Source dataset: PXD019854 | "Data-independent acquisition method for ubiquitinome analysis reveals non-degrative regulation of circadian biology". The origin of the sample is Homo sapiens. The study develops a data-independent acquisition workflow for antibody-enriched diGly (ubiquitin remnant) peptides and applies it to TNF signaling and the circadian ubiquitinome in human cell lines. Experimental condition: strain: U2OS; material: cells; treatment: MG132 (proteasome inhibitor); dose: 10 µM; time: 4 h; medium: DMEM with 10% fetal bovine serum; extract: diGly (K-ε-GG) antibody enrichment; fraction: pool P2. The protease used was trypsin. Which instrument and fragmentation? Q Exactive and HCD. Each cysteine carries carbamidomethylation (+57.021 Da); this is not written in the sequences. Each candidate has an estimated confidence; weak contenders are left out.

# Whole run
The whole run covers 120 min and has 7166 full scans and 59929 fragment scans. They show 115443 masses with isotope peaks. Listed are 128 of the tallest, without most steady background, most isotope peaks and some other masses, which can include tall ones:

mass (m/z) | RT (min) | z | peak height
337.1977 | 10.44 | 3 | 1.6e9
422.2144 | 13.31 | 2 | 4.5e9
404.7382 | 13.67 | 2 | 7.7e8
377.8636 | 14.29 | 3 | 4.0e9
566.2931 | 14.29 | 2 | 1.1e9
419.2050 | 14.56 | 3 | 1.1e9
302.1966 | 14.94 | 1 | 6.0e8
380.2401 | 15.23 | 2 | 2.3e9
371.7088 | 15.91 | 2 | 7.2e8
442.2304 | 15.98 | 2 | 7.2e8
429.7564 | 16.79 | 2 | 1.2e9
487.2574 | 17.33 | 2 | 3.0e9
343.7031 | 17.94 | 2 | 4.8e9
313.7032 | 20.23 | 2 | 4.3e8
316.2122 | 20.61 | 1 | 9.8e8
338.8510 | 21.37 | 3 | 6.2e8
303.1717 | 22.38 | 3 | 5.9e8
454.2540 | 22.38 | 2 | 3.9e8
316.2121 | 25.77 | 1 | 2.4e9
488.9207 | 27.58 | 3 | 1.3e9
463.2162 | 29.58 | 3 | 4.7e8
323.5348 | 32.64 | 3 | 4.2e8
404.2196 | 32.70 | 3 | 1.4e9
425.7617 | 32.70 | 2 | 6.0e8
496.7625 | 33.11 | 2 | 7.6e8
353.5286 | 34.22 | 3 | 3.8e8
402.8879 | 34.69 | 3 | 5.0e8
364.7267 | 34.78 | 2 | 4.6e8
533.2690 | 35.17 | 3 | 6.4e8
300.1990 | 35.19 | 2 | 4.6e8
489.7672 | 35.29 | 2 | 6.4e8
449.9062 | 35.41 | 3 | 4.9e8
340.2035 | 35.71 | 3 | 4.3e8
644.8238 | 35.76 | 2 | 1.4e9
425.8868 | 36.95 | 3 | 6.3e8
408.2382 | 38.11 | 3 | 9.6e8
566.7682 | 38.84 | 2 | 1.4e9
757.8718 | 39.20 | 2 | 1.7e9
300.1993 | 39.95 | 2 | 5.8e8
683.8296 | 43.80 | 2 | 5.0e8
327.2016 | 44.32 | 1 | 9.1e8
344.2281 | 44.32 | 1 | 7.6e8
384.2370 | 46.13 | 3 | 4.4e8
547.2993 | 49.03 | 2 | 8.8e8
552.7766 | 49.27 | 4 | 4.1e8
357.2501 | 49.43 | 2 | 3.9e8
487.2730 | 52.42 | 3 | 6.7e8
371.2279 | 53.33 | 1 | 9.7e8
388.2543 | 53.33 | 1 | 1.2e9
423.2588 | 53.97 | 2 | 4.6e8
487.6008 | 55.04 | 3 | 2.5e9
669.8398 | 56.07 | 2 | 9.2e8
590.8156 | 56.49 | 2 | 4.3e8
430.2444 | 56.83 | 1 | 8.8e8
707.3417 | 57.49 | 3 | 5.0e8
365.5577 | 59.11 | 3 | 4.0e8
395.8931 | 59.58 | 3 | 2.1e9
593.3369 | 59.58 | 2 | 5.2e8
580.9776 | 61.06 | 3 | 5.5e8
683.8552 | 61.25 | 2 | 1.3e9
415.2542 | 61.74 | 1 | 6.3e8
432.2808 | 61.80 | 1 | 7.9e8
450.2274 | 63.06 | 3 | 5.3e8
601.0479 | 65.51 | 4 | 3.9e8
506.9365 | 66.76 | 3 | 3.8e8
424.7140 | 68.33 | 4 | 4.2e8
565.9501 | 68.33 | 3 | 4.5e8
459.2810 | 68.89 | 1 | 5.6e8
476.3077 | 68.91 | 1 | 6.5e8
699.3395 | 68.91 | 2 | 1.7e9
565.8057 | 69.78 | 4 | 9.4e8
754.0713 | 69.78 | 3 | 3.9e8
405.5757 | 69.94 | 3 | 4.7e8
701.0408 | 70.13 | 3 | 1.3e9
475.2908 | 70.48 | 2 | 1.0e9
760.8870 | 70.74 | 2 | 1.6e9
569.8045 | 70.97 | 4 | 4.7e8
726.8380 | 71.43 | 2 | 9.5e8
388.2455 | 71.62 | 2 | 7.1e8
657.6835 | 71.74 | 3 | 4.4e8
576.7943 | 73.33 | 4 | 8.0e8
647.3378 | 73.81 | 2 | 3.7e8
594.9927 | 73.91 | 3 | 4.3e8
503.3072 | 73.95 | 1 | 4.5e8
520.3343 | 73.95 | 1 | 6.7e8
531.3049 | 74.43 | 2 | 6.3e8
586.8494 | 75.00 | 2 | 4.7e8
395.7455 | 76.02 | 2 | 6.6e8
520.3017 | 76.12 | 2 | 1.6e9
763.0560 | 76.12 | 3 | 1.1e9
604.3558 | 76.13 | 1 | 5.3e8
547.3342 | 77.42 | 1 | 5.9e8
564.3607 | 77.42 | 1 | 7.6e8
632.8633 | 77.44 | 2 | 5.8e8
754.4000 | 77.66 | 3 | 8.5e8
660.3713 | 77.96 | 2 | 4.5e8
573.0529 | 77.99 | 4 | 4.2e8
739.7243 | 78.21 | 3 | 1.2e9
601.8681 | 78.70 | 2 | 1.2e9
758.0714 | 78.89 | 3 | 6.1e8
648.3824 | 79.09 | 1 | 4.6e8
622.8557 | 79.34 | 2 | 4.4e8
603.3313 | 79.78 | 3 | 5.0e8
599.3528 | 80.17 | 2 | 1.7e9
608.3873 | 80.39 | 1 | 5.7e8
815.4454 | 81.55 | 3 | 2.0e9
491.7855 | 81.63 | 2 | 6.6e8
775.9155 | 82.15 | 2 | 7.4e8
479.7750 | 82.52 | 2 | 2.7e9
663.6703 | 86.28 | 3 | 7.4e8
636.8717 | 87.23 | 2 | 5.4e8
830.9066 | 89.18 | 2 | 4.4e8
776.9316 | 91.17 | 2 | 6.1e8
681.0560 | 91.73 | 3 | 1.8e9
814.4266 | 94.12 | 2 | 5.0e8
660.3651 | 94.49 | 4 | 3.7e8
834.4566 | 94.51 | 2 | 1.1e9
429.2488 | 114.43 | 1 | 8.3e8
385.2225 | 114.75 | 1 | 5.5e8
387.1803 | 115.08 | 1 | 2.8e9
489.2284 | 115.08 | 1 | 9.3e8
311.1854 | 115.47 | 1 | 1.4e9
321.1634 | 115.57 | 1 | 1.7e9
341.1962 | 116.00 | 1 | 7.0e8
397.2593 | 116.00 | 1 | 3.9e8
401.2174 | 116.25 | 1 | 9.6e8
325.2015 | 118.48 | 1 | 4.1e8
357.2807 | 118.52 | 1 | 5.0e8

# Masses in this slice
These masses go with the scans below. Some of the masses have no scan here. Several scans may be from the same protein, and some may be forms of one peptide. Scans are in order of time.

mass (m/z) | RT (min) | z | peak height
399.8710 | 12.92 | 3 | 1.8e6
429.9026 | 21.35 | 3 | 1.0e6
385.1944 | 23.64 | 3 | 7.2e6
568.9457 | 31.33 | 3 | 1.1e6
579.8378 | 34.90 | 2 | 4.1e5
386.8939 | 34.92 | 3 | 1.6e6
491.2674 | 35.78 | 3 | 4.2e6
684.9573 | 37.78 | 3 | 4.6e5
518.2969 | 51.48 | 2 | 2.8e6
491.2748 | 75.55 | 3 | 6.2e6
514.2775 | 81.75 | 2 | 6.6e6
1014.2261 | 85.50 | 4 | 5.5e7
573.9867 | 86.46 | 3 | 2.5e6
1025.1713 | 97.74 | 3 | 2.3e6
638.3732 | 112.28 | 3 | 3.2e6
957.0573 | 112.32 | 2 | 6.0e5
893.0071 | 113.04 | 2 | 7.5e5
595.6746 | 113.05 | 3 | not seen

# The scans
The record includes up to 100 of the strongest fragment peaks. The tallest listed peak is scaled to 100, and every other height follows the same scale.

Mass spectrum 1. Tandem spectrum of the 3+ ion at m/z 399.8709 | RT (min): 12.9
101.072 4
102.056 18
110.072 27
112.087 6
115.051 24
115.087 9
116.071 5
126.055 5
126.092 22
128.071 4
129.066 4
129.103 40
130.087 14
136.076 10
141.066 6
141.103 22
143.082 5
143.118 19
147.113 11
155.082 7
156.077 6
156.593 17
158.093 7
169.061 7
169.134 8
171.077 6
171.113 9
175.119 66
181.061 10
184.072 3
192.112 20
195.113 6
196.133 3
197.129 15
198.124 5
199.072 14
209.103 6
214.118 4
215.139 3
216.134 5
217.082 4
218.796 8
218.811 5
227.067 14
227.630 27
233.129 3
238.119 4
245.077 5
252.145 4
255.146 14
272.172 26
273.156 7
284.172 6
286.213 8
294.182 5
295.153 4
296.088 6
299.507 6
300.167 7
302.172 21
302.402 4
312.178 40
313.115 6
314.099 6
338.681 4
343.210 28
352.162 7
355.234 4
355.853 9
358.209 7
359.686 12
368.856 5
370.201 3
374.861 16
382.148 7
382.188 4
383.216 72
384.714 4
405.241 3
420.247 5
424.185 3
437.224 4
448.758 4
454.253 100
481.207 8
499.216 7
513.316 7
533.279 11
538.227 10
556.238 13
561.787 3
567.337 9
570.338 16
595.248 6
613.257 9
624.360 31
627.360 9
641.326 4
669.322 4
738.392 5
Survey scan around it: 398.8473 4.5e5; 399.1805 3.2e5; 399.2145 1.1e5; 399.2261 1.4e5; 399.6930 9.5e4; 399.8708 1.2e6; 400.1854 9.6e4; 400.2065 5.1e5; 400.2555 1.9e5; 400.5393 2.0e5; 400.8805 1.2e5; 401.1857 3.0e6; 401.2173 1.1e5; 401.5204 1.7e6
Sequence: EDSK(+114.04)GLAAHR
Reliability: 0.99
Ion assignments: y(1) at 175.119, y(2) at 312.178, y(2)^2 at 156.593, y(3) at 383.216, y(3)^2 at 192.112, y(4) at 454.253, y(4)^2 at 227.630, y(5) at 567.337, y(5)^2 at 284.172, y(6) at 624.360, b(2) at 245.077, y(1)-NH3 at 158.093, y(2)-NH3 at 295.153, y(4)-NH3 at 437.224, b(2)-H2O at 227.067, b(3)-H2O at 314.099, b(4)-H2O at 556.238, b(5)-H2O at 613.257, a(1) at 102.056, a(2) at 217.082, AA-CO internal at 115.087, AA internal at 143.082, GL-CO internal at 143.118, GL internal at 171.113, AH internal at 209.103, K(+114.04)G-CO internal at 272.172, K(+114.04)G internal at 300.167, Imm-H at 110.072, Imm-R-NH3 at 112.087

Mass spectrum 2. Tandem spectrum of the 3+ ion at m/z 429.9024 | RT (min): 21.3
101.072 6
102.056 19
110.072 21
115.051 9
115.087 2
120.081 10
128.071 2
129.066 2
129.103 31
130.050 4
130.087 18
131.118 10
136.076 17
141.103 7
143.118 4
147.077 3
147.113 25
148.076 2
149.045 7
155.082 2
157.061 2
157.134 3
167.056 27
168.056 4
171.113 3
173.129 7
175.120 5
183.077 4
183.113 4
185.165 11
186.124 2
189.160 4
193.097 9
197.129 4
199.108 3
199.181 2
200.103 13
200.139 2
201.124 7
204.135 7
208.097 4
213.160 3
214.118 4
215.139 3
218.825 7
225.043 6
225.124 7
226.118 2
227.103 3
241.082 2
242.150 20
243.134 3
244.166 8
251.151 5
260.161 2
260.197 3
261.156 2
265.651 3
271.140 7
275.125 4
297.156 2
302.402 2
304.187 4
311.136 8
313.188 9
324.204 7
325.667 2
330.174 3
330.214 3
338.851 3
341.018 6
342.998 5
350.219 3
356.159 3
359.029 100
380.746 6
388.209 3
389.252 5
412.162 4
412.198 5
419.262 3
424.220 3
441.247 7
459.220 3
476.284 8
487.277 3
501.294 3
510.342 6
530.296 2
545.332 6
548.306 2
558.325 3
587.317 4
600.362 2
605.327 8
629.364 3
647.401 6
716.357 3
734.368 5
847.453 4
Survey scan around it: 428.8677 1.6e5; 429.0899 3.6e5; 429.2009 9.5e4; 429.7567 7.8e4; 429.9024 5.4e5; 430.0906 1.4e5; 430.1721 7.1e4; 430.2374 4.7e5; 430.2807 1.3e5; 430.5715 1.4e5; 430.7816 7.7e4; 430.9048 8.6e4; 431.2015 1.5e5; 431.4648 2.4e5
Sequence: LQAQLEESK(+114.04)K
Reliability: 0.99
Ion assignments: y(1) at 147.113, y(2) at 389.252, y(3) at 476.284, y(4) at 605.327, y(5) at 734.368, y(6) at 847.453, b(2) at 242.150, b(3) at 313.188, b(4) at 441.247, y(1)-H2O at 129.103, y(1)-NH3 at 130.087, y(4)-H2O at 587.317, y(5)-H2O at 716.357, b(2)-NH3 at 225.124, Imm-Q at 101.072, Imm-E at 102.056

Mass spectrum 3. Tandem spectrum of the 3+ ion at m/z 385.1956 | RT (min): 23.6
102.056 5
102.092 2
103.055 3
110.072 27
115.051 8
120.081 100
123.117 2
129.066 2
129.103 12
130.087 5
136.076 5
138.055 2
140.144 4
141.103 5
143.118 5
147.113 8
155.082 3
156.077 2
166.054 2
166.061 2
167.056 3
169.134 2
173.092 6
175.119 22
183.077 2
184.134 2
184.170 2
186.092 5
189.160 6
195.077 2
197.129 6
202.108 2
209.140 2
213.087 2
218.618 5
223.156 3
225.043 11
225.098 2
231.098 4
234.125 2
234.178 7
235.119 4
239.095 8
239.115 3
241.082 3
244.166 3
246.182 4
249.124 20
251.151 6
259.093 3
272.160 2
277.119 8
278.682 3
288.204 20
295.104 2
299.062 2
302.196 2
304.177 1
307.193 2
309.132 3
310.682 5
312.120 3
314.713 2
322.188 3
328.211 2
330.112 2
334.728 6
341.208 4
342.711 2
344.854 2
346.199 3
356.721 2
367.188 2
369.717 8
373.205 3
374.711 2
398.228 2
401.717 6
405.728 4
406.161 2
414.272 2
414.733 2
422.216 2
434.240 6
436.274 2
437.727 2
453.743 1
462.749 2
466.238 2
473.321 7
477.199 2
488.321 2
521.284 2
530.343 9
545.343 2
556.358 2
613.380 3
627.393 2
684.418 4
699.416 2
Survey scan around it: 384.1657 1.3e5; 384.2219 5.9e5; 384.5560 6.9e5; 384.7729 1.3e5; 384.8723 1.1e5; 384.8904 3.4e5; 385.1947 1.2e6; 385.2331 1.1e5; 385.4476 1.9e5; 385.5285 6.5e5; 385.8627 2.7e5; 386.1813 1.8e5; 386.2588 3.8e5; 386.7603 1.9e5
Sequence: FEEAM(+15.99)K(+114.04)LR
Reliability: 0.99
Ion assignments: y(1) at 175.119, y(2) at 288.204, y(3) at 530.343, y(5)^2 at 374.711, b(2) at 277.119, b(3) at 406.161, b(4) at 477.199, y(4)-CH4SO at 613.380, y(5)-CH4SO at 684.418, y(5)-CH4SO^2 at 342.711, a(2) at 249.124, Imm-E at 102.056, Imm-F at 120.081

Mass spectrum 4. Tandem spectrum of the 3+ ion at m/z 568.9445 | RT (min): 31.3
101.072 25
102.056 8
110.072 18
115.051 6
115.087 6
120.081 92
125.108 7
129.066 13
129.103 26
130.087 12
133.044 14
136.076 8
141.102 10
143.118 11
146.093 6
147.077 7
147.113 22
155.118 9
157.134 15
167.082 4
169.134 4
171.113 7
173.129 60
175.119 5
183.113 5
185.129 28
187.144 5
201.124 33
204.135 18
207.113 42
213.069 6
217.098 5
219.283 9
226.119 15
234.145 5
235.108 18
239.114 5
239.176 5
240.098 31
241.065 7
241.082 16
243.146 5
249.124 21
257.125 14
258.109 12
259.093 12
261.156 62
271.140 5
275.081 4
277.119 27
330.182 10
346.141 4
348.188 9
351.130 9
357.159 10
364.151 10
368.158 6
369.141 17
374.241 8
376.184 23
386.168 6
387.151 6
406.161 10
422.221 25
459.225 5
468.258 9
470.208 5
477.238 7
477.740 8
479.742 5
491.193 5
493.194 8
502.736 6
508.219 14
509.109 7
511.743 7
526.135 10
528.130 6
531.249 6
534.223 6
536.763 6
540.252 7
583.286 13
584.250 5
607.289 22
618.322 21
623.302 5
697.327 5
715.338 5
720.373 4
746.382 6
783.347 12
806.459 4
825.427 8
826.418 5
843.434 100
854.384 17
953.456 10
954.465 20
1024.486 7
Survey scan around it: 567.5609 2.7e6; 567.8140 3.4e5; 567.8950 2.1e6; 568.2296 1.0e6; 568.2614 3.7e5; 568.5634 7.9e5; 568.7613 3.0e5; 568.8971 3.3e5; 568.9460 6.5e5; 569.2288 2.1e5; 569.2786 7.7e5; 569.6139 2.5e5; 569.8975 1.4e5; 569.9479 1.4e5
Sequence: LSFEEQQPQK(+114.04)DGGK
Reliability: 0.99
Ion assignments: y(1) at 147.113, y(2) at 204.135, y(3) at 261.156, y(4) at 376.184, y(5) at 618.322, y(6) at 746.382, y(7) at 843.434, y(7)^2 at 422.221, y(13)^3 at 531.249, b(2) at 201.124, b(4) at 477.238, y(1)-H2O at 129.103, y(1)-NH3 at 130.087, y(3)-H2O at 243.146, y(7)-H2O at 825.427, y(8)-NH3 at 954.465, y(8)-NH3^2 at 477.740, b(2)-H2O at 183.113, b(3)-H2O at 330.182, b(4)-H2O at 459.225, a(2) at 173.129, GG internal at 115.051, SF-CO internal at 207.113, SF-H2O internal at 217.098, QP internal at 226.119, SF internal at 235.108, EQ-H2O internal at 240.098, EE-H2O internal at 241.082, FE-CO internal at 249.124, QQ internal at 257.125, EQ internal at 258.109, EE internal at 259.093, FE internal at 277.119, SFE-H2O internal at 346.141, SFE internal at 364.151, EQQ-H2O internal at 368.158, EEQ-H2O internal at 369.141, EQQ internal at 386.168, EEQ internal at 387.151, FEE internal at 406.161, PQK(+114.04) internal at 468.258, SFEE internal at 493.194, FEEQ internal at 534.223, PQK(+114.04)D internal at 583.286, PQK(+114.04)DGG internal at 697.327, Imm-Q at 101.072, Imm-E at 102.056, Imm-F at 120.081
Probably co-isolated: IAVAAQNCYK (2+, m/z 569.29): b(2) at 185.129, y(3) at 470.208, y(4) at 584.250, y(6) at 783.347, y(7) at 854.384, y(8) at 953.456, y(9) at 1024.486

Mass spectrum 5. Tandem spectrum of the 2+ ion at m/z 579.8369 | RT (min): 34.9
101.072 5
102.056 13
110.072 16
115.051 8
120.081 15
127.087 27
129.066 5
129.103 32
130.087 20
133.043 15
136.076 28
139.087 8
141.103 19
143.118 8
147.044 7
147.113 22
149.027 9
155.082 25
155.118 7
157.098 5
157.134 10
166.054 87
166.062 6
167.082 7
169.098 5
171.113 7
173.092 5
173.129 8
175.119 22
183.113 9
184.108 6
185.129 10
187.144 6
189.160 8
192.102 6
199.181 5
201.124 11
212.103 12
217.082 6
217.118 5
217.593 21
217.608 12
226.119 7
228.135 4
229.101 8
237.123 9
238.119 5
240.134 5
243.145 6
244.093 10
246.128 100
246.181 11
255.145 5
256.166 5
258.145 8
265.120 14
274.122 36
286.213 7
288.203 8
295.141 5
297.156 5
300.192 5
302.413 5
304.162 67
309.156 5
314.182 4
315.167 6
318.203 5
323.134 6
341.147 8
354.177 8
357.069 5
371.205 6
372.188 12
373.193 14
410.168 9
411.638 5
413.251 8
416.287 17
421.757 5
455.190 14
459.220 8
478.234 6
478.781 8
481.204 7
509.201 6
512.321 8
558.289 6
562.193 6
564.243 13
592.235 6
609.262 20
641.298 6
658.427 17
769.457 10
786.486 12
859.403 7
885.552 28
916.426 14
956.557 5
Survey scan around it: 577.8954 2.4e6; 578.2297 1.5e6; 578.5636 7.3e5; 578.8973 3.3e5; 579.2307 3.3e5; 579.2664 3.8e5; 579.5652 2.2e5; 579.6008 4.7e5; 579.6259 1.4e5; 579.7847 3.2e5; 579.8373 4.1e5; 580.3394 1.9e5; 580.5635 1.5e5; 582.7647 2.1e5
Sequence: CLVQK(+114.04)GLVK
Reliability: 0.99
Ion assignments: y(1) at 147.113, y(2) at 246.181, y(4) at 416.287, y(5) at 658.427, y(6) at 786.486, y(7) at 885.552, b(2) at 274.122, b(3) at 373.193, y(1)-H2O at 129.103, y(1)-NH3 at 130.087, y(6)-NH3 at 769.457, a(1) at 133.043, a(2) at 246.128, K(+114.04)GL internal at 413.251, K(+114.04)GLV internal at 512.321, Imm-Q at 101.072

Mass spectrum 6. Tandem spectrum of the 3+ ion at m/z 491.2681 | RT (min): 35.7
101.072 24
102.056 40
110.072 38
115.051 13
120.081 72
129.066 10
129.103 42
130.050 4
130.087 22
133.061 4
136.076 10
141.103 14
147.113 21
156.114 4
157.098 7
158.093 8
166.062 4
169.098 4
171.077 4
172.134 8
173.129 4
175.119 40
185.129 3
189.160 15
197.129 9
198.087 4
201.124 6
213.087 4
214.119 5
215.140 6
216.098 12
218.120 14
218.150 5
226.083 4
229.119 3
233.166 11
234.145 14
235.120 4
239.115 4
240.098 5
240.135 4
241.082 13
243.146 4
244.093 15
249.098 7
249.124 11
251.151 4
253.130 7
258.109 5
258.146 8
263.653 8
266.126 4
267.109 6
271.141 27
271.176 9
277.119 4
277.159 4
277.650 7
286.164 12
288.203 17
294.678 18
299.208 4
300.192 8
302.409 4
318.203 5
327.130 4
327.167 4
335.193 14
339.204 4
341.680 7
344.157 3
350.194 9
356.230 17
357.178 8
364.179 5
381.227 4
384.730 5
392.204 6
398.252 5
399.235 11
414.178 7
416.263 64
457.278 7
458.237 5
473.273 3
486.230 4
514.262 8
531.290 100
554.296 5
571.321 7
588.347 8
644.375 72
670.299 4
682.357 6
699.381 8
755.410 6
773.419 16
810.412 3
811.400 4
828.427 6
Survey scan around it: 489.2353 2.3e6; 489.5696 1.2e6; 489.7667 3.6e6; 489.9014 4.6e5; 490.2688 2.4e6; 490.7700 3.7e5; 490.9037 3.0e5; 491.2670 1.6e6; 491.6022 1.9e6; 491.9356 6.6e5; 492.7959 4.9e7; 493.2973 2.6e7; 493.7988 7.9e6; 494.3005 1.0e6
Sequence: LK(+114.04)TNQEIDQLR
Reliability: 0.99
Ion assignments: y(1) at 175.119, y(2) at 288.203, y(3) at 416.263, y(4) at 531.290, y(5) at 644.375, y(6) at 773.419, b(2) at 356.230, b(3) at 457.278, b(4) at 571.321, b(4)^2 at 286.164, b(5) at 699.381, b(5)^2 at 350.194, b(6) at 828.427, y(1)-NH3 at 158.093, y(2)-NH3 at 271.176, y(3)-H2O at 398.252, y(3)-NH3 at 399.235, y(4)-NH3 at 514.262, y(6)-H2O at 755.410, b(2)-NH3 at 339.204, b(4)-NH3 at 554.296, b(4)-H2O^2 at 277.159, b(4)-NH3^2 at 277.650, b(5)-NH3 at 682.357, b(5)-NH3^2 at 341.680, b(6)-H2O at 810.412, b(6)-NH3 at 811.400, TNQ internal at 344.157, IDQ internal at 357.178, K(+114.04)TN internal at 458.237, Imm-Q at 101.072, Imm-E at 102.056

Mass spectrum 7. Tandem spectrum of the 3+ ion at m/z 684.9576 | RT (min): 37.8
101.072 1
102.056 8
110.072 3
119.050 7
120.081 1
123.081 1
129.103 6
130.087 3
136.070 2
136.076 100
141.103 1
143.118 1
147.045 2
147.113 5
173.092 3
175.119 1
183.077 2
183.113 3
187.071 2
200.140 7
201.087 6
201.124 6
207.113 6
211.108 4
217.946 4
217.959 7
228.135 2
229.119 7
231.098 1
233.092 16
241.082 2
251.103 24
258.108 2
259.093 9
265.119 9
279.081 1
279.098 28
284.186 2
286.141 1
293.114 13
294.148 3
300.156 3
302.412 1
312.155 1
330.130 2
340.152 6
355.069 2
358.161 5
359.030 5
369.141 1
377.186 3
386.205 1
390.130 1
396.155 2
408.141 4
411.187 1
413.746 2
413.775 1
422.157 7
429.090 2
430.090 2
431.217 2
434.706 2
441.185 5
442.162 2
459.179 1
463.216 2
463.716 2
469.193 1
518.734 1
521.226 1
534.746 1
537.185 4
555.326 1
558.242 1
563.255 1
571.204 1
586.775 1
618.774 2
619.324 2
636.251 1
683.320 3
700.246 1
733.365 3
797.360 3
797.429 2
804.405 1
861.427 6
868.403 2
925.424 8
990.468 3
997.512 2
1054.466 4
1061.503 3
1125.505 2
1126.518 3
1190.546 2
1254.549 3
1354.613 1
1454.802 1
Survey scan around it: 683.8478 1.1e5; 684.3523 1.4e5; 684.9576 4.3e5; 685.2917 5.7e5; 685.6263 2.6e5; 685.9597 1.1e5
Sequence: YDYEEVEAEGANK(+114.04)M(+15.99)M(+15.99)K
Reliability: 0.99
Ion assignments: y(1) at 147.113, y(2) at 294.148, y(3) at 441.185, y(4) at 683.320, y(5) at 797.360, y(6) at 868.403, y(6)^2 at 434.706, y(7) at 925.424, y(7)^2 at 463.216, y(8) at 1054.466, y(9) at 1125.505, y(9)^2 at 563.255, y(10) at 1254.549, b(2) at 279.098, b(3) at 442.162, b(4) at 571.204, b(5) at 700.246, y(1)-H2O at 129.103, y(1)-NH3 at 130.087, y(3)-CH4SO at 377.186, y(4)-CH4SO at 619.324, y(5)-CH4SO at 733.365, y(6)-CH4SO at 804.405, y(7)-CH4SO at 861.427, y(7)-CH4SO^2 at 431.217, y(8)-CH4SO at 990.468, y(8)-H2O^2 at 518.734, y(9)-CH4SO at 1061.503, y(10)-CH4SO at 1190.546, y(10)-H2O^2 at 618.774, a(2) at 251.103, EA-CO internal at 173.092, EA-H2O internal at 183.077, EG internal at 187.071, EA internal at 201.087, EV-CO internal at 201.124, EV-H2O internal at 211.108, EV internal at 229.119, EE-CO internal at 231.098, EE-H2O internal at 241.082, AEG internal at 258.108, EE internal at 259.093, YE-CO internal at 265.119, YE internal at 293.114, VEA internal at 300.156, EAE internal at 330.130, EEV-H2O internal at 340.152, EEV internal at 358.161, DYE-H2O internal at 390.130, DYE internal at 408.141, YEE internal at 422.157, YEEV internal at 521.226, DYEE internal at 537.185, Imm-E at 102.056, Imm-Y at 136.076, y(7)^2+i at 463.716

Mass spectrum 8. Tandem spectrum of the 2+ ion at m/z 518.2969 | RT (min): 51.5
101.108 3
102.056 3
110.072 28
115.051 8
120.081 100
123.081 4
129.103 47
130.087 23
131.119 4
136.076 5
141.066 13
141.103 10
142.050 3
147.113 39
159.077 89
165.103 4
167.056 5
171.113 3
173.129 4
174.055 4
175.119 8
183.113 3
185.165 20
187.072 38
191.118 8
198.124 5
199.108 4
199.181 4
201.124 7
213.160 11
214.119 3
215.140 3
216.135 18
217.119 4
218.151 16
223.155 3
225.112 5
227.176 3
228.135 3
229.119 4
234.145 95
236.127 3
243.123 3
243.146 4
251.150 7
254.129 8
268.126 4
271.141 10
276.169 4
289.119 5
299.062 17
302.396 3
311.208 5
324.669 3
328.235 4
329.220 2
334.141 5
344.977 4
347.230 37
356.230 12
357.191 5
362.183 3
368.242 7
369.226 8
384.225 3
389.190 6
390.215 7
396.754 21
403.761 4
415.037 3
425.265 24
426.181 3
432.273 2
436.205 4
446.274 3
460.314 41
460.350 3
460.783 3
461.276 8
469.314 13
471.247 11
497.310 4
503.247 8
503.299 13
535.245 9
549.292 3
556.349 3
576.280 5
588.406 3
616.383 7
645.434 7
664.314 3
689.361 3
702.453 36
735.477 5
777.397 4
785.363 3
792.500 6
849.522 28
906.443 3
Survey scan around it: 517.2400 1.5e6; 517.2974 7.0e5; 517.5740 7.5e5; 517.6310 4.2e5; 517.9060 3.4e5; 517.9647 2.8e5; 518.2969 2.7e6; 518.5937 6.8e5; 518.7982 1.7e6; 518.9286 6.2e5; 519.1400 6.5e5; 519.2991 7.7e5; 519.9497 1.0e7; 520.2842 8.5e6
Sequence: DAFK(+114.04)ILSK
Reliability: 0.99
Ion assignments: y(1) at 147.113, y(2) at 234.145, y(3) at 347.230, y(4) at 460.314, y(5) at 702.453, y(6) at 849.522, y(6)^2 at 425.265, y(7)^2 at 460.783, b(2) at 187.072, b(3) at 334.141, b(4) at 576.280, b(5) at 689.361, y(1)-H2O at 129.103, y(1)-NH3 at 130.087, y(2)-H2O at 216.135, y(2)-NH3 at 217.119, y(3)-H2O at 329.220, a(2) at 159.077, LS-CO internal at 173.129, LS-H2O internal at 183.113, IL-CO internal at 199.181, LS internal at 201.124, IL internal at 227.176, K(+114.04)I-CO internal at 328.235, K(+114.04)I internal at 356.230, FK(+114.04) internal at 390.215, K(+114.04)IL internal at 469.314, FK(+114.04)I internal at 503.299, K(+114.04)ILS internal at 556.349, FK(+114.04)IL internal at 616.383, Imm-K at 101.108, Imm-F at 120.081
Probably co-isolated: HLM(+15.99)HLELDISDSK (3+, m/z 518.59): b(2) at 251.150, y(4) at 436.205, b(4) at 535.245, y(5) at 549.292, y(6) at 664.314, y(7) at 777.397, y(8) at 906.443

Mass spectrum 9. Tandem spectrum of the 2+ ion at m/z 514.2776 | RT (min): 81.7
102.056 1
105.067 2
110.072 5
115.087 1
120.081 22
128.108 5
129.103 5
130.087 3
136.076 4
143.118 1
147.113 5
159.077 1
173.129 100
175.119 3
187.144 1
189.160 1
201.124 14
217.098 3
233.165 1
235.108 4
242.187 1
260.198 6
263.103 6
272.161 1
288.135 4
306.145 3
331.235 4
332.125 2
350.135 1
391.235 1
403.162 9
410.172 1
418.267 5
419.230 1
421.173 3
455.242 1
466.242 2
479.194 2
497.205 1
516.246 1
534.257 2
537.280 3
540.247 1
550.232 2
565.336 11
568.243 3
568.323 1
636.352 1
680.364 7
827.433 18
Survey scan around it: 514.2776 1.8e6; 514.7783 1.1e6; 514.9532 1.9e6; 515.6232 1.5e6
Sequence: SIFDFSALK
Reliability: 0.99
Ion assignments: y(1) at 147.113, y(2) at 260.198, y(3) at 331.235, y(4) at 418.267, y(5) at 565.336, y(6) at 680.364, y(7) at 827.433, b(2) at 201.124, y(1)-H2O at 129.103, y(1)-NH3 at 130.087, y(2)-H2O at 242.187, a(2) at 173.129, SA internal at 159.077, FS-H2O internal at 217.098, FS internal at 235.108, FD internal at 263.103, SAL internal at 272.161, FSA-H2O internal at 288.135, FSA internal at 306.145, DFS-H2O internal at 332.125, DFS internal at 350.135, FDF internal at 410.172, FSAL internal at 419.230, DFSA internal at 421.173, FDFS internal at 497.205, Imm-F at 120.081

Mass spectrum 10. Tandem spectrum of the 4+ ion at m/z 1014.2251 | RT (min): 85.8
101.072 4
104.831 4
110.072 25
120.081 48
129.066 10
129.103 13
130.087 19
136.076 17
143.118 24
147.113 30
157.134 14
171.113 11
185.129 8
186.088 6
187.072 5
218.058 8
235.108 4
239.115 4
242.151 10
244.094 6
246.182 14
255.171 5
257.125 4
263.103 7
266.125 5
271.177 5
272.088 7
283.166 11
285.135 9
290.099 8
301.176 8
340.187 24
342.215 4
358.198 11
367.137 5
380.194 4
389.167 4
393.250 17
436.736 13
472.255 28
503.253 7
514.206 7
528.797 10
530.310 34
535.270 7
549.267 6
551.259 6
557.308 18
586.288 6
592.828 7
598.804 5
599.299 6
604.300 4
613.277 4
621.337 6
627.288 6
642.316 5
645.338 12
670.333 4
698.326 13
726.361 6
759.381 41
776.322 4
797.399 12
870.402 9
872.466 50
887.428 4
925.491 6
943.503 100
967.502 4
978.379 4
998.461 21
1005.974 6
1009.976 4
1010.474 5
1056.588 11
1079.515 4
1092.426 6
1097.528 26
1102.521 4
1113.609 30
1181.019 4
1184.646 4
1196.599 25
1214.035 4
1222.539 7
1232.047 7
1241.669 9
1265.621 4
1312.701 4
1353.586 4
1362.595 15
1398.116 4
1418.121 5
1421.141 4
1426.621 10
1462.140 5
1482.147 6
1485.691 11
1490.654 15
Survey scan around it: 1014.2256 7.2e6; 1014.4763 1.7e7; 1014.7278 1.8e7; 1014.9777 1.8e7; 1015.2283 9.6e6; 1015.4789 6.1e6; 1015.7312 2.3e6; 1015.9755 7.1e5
Sequence: QNFEVAFSSAETHADCPQLLDTEDM(+15.99)VRLREPDWK selected as M+3
Reliability: 0.25
Alternative assignments: QN(+0.98)FEVAFSSAETHADCPQLLDTEDM(+15.99)VRLREPDWK selected as M+2 (0.05)
Either deamidation, or the instrument picked a heavier isotope.
Ion assignments (top candidate): y(1) at 147.113, y(7) at 943.503, y(7)^2 at 472.255, y(24)^2 at 1485.691, b(21)^2 at 1181.019, b(24)^2 at 1353.586, y(1)-H2O at 129.103, y(1)-NH3 at 130.087, y(7)-H2O at 925.491, b(22)-H2O^2 at 1222.539, a(1) at 101.072, SAET internal at 389.167, Imm-H at 110.072, Imm-F at 120.081

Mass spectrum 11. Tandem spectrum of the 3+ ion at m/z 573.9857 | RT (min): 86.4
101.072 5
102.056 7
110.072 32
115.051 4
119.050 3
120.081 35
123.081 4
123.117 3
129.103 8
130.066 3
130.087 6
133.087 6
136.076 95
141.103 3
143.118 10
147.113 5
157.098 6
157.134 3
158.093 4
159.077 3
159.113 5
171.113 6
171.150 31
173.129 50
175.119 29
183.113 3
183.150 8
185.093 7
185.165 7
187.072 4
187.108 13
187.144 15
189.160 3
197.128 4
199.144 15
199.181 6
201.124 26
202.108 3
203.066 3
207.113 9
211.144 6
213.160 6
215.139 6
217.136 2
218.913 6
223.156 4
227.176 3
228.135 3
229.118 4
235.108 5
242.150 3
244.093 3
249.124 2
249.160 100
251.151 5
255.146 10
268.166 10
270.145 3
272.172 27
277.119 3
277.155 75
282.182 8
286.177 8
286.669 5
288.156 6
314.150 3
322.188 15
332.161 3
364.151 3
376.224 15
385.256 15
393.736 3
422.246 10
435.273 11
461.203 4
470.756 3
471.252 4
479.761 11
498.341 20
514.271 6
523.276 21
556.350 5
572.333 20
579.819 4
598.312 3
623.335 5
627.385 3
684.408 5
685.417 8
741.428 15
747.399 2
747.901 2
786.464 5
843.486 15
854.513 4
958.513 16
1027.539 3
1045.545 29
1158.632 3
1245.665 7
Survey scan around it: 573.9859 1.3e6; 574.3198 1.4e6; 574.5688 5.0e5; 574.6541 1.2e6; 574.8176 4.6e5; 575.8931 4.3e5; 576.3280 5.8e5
Sequence: YLVVSLSN(+0.98)GTIHIFR
Reliability: 0.99
Ion assignments: y(1) at 175.119, y(2) at 322.188, y(3) at 435.273, y(4) at 572.333, y(4)^2 at 286.669, y(5) at 685.417, y(6) at 786.464, y(6)^2 at 393.736, y(7) at 843.486, y(7)^2 at 422.246, y(8) at 958.513, y(8)^2 at 479.761, y(9) at 1045.545, y(9)^2 at 523.276, y(10) at 1158.632, y(10)^2 at 579.819, y(11) at 1245.665, y(11)^2 at 623.335, b(2) at 277.155, b(3) at 376.224, y(1)-NH3 at 158.093, y(8)-H2O^2 at 470.756, y(8)-NH3^2 at 471.252, y(9)-H2O at 1027.539, y(9)-H2O^2 at 514.271, a(2) at 249.160, GT internal at 159.077, VS-CO internal at 159.113, VV-CO internal at 171.150, SL-CO internal at 173.129, SL-H2O internal at 183.113, LV-CO internal at 185.165, VS internal at 187.108, TI-CO internal at 187.144, TI-H2O internal at 197.128, VV internal at 199.144, SL internal at 201.124, SN(+0.98) internal at 203.066, LV internal at 213.160, TI internal at 215.139, IH-CO internal at 223.156, IH internal at 251.151, VVS-H2O internal at 268.166, SLS-H2O internal at 270.145, VVS internal at 286.177, SLS internal at 288.156, Imm-H at 110.072, Imm-F at 120.081, Imm-Y at 136.076

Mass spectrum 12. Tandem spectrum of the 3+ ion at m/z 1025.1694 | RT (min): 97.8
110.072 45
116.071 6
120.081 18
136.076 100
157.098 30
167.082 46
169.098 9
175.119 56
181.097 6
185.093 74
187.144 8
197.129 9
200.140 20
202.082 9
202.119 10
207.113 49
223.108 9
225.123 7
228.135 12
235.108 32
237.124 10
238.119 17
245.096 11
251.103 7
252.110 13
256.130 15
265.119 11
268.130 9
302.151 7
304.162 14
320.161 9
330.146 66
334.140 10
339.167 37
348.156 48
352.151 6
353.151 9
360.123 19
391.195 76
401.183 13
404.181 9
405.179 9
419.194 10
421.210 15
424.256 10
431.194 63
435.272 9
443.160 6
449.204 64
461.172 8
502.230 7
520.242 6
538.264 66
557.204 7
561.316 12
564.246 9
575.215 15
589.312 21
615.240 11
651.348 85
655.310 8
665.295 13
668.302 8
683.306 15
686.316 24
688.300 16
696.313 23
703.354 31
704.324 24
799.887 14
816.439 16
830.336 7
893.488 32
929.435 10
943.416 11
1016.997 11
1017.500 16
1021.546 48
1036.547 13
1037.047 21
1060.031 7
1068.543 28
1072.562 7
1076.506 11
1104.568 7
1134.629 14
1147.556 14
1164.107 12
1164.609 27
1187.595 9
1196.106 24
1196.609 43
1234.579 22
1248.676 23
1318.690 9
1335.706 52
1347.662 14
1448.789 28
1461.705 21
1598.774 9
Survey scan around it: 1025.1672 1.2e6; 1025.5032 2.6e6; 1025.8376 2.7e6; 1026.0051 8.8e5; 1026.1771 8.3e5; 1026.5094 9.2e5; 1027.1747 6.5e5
Sequence: YAPSYTPSAPM(+15.99)DTNLLSNIQK(+114.04)LFSER
Reliability: 0.99
Ion assignments: y(1) at 175.119, y(2) at 304.162, y(3) at 391.195, y(4) at 538.264, y(5) at 651.348, y(6) at 893.488, y(7) at 1021.546, y(8) at 1134.629, y(9) at 1248.676, y(10) at 1335.706, y(11) at 1448.789, y(17)^2 at 1068.543, y(20)^2 at 1196.106, b(2) at 235.108, b(4) at 419.194, b(6) at 683.306, y(10)-NH3 at 1318.690, y(17)-CH4SO^2 at 1036.547, y(17)-NH3^2 at 1060.031, y(20)-CH4SO^2 at 1164.107, y(20)-NH3^2 at 1187.595, b(4)-H2O at 401.183, b(5)-H2O at 564.246, b(6)-H2O at 665.295, a(2) at 207.113, a(6) at 655.310, APS-H2O internal at 238.119, APS internal at 256.130, PSY-H2O internal at 330.146, SYT-H2O internal at 334.140, PSY internal at 348.156, SYT internal at 352.151, PM(+15.99)D internal at 360.123, PSYT internal at 449.204, PM(+15.99)DT internal at 461.172, PM(+15.99)DTN internal at 575.215, PM(+15.99)DTNL internal at 688.300, Imm-F at 120.081, Imm-Y at 136.076, y(17)-CH4SO^2+i at 1037.047, y(20)-CH4SO^2+i at 1164.609, y(20)^2+i at 1196.609

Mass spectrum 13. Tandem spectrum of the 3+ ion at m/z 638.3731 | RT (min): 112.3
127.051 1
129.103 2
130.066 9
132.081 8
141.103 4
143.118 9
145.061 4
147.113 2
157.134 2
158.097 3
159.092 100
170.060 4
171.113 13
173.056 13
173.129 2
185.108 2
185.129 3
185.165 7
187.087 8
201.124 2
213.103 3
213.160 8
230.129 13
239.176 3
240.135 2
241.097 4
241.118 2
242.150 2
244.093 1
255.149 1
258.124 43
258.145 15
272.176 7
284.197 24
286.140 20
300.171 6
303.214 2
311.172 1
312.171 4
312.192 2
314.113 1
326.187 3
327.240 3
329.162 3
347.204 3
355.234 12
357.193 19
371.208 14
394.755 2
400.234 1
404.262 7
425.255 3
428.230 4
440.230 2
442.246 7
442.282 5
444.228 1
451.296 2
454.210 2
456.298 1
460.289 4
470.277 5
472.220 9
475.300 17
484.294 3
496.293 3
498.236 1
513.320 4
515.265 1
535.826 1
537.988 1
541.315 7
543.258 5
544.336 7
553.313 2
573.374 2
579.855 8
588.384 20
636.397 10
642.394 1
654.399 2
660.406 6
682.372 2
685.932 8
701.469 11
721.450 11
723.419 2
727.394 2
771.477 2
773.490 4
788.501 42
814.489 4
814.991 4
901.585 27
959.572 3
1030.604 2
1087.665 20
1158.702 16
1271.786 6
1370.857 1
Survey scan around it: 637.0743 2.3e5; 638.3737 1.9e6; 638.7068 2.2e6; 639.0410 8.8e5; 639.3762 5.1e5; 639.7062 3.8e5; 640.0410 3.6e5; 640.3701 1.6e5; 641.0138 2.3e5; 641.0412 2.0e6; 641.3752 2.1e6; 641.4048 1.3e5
Sequence: DGLWAVLAWLSILATRK
Reliability: 0.99
Ion assignments: y(1) at 147.113, y(2) at 303.214, y(3) at 404.262, y(4) at 475.300, y(5) at 588.384, y(6) at 701.469, y(7) at 788.501, y(7)^2 at 394.755, y(8) at 901.585, y(8)^2 at 451.296, y(9) at 1087.665, y(9)^2 at 544.336, y(10) at 1158.702, y(10)^2 at 579.855, y(11) at 1271.786, y(11)^2 at 636.397, y(12) at 1370.857, y(12)^2 at 685.932, y(13)^2 at 721.450, y(14)^2 at 814.489, b(2) at 173.056, b(3) at 286.140, b(4) at 472.220, b(5) at 543.258, y(1)-H2O at 129.103, y(7)-NH3 at 771.477, y(9)-NH3^2 at 535.826, b(4)-H2O at 454.210, a(2) at 145.061, a(3) at 258.145, a(4) at 444.228, a(5) at 515.265, GL-CO internal at 143.118, LA-CO internal at 157.134, GL internal at 171.113, LS-CO internal at 173.129, LA internal at 185.129, VL-CO internal at 185.165, LS internal at 201.124, VL internal at 213.160, WA-CO internal at 230.129, WA internal at 258.124, LW-CO internal at 272.176, AVL internal at 284.197, LW internal at 300.171, AVLA internal at 355.234, GLW internal at 357.193, LWA internal at 371.208, GLWA internal at 428.230, LWAV internal at 470.277, LAWL internal at 484.294, Imm-W at 159.092, y(14)^2+i at 814.991

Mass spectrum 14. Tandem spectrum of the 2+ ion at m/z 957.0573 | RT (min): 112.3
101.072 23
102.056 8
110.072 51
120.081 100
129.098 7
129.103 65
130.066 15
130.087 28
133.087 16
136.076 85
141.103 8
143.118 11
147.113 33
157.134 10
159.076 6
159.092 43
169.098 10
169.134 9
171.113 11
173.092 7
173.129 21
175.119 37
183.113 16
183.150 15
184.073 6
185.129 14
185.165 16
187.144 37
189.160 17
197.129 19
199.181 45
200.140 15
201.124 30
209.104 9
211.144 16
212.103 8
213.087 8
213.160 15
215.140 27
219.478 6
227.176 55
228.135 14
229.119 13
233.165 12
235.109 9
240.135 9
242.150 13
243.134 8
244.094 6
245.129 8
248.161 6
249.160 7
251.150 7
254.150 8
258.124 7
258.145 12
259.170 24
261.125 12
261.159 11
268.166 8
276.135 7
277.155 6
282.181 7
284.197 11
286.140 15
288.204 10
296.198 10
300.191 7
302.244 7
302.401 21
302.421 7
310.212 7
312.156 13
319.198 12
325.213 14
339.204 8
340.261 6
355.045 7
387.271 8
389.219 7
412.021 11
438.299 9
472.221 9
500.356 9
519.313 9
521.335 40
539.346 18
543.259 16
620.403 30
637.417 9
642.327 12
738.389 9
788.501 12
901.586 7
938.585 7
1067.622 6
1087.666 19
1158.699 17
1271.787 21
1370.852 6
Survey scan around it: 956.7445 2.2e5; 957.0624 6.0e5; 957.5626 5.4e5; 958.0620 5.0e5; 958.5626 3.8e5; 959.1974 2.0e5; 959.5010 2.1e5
Same neutral mass as scan 13, in a different charge state and at about the same time. The peaks in common include scan 13's b(5), y(1), y(7), y(8), y(9), y(10), y(11) and y(12).
Sequence: DGLWAVLAWLSILATRK
Reliability: 0.98
Ion assignments: y(1) at 147.113, y(7) at 788.501, y(8) at 901.586, y(9) at 1087.666, y(10) at 1158.699, y(11) at 1271.787, y(12) at 1370.852, b(3) at 286.140, b(4) at 472.221, b(5) at 543.259, b(6) at 642.327, y(1)-H2O at 129.103, y(1)-NH3 at 130.087, a(3) at 258.145, Imm-W at 159.092

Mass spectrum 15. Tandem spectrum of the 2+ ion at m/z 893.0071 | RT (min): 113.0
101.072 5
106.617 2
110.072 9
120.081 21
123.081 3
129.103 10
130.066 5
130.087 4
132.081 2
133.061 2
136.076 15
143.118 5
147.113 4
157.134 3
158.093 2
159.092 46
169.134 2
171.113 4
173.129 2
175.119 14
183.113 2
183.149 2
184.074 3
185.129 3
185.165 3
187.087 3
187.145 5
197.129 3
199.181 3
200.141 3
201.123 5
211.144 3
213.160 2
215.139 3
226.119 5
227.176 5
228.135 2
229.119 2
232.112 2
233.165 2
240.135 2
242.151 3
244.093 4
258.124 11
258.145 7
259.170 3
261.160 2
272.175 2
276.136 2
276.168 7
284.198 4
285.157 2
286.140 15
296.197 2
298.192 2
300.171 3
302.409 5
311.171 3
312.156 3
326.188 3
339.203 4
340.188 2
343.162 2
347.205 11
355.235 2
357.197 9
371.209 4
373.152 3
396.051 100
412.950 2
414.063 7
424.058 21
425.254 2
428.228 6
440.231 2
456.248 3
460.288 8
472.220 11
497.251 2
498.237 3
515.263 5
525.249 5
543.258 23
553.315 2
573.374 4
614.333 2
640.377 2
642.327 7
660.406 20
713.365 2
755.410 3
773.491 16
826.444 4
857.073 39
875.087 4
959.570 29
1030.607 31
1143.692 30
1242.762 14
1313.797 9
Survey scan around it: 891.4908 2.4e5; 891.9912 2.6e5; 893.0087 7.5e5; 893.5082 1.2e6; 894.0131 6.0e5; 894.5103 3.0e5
Against scan 13, the neutral mass is about 128.10 Da lighter. Shared peaks include that scan's b(3), b(4) and b(5). Moved by the same mass: scan 13's y(2) to 175.119 (y(1) here), y(3) to 276.168 (y(2) here), y(4) to 347.205 (y(3) here), y(5) to 460.288 (y(4) here), y(6) to 573.374 (y(5) here).
Sequence: DGLWAVLAWLSILATR
Reliability: 0.99
Ion assignments: y(1) at 175.119, y(2) at 276.168, y(3) at 347.205, y(4) at 460.288, y(5) at 573.374, y(6) at 660.406, y(7) at 773.491, y(8) at 959.570, y(9) at 1030.607, y(10) at 1143.692, y(11) at 1242.762, y(12) at 1313.797, b(3) at 286.140, b(4) at 472.220, b(5) at 543.258, b(6) at 642.327, b(7) at 755.410, b(8) at 826.444, y(1)-NH3 at 158.093, b(5)-H2O at 525.249, a(3) at 258.145, a(5) at 515.263, a(6) at 614.333, GL-CO internal at 143.118, LA-CO internal at 157.134, GL internal at 171.113, LS-CO internal at 173.129, LS-H2O internal at 183.113, LA internal at 185.129, VL-CO internal at 185.165, IL-CO internal at 199.181, LS internal at 201.123, VL internal at 213.160, IL internal at 227.176, WA internal at 258.124, LW-CO internal at 272.175, AVL internal at 284.198, LW internal at 300.171, AVLA internal at 355.235, LWA internal at 371.209, GLWA internal at 428.228, Imm-W at 159.092

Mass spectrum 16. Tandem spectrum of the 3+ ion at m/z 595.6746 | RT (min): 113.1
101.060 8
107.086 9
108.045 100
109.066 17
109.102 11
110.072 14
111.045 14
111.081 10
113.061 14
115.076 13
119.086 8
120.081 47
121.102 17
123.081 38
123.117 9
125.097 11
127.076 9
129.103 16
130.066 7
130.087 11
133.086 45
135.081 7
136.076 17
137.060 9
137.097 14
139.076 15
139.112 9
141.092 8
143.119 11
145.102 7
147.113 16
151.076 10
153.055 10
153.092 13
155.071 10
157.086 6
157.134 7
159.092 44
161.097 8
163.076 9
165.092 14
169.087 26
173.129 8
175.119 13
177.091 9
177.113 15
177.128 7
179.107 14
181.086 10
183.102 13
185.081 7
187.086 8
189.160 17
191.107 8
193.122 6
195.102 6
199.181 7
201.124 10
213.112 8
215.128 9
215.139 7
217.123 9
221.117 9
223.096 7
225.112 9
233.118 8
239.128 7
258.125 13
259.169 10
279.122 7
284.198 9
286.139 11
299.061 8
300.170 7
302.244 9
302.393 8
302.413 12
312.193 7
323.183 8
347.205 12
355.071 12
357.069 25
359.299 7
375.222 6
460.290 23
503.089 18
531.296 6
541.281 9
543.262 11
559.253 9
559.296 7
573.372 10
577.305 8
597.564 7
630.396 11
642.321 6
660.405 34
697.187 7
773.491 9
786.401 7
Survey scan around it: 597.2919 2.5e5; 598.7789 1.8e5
The same neutral mass as scan 15, at another charge and at about the same time. Recurring here: scan 15's b(5), b(6), y(1), y(3), y(4), y(5), y(6) and y(7).
Sequence: DGLWAVLAWLSILATR
Reliability: 0.90
Ion assignments: y(1) at 175.119, y(3) at 347.205, y(4) at 460.290, y(5) at 573.372, y(6) at 660.405, y(7) at 773.491, b(3) at 286.139, b(5) at 543.262, b(6) at 642.321, Imm-W at 159.092

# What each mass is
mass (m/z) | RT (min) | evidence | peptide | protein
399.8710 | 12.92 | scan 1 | EDSK(+114.04)GLAAHR | SMTN (or a close relative)
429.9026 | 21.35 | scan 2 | LQAQLEESK(+114.04)K | PIBF1
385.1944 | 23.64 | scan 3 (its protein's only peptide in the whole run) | FEEAM(+15.99)K(+114.04)LR | CAMLG (rests on one peptide)
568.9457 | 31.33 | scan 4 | LSFEEQQPQK(+114.04)DGGK | TRIM56
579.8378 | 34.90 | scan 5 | CLVQK(+114.04)GLVK | SMTN
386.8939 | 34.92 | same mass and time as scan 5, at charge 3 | CLVQK(+114.04)GLVK | SMTN
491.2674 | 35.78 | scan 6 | LK(+114.04)TNQEIDQLR | PIBF1
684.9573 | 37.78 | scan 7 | YDYEEVEAEGANK(+114.04)M(+15.99)M(+15.99)K | PGM1
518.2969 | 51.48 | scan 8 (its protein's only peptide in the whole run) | DAFK(+114.04)ILSK | SLC44A3 (rests on one peptide)
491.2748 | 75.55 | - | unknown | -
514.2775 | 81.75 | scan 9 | SIFDFSALK | PGM1
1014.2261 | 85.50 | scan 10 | QNFEVAFSSAETHADCPQLLDTEDM(+15.99)VRLREPDWK selected as M+3 (only a guess) | SMTN (or a close relative), if the peptide is right
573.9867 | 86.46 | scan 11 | YLVVSLSN(+0.98)GTIHIFR | TRIM56
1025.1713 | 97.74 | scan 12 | YAPSYTPSAPM(+15.99)DTNLLSNIQK(+114.04)LFSER | VPS51
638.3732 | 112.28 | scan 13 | DGLWAVLAWLSILATRK | PGM1
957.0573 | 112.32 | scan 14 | DGLWAVLAWLSILATRK | PGM1
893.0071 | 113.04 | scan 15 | DGLWAVLAWLSILATR | PGM1
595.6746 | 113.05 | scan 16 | DGLWAVLAWLSILATR | PGM1

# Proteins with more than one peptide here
- Scans 1 and 5: 2 peptides of Isoform B2 of Smoothelin (SMTN, P53814-5). These scans cover residues 143-152 and 903-911 of its 915 residues. 1 of the peptides could also come from a close relative. Scan 10 may belong here too.
- Scans 2 and 6: 2 peptides of Progesterone-induced-blocking factor 1 (PIBF1, Q8WXW3). These scans cover residues 344-353 and 386-396 of its 757 residues.
- Scans 4 and 11: 2 peptides of E3 ubiquitin-protein ligase TRIM56 (TRIM56, Q9BRZ2). These scans cover residues 368-381 and 735-749 of its 755 residues.
- Scans 7, 9, 13, 14, 15 and 16: 4 peptides of Phosphoglucomutase-1 (PGM1, P36871). These scans cover residues 201-209, 390-406 and 428-443 of its 562 residues.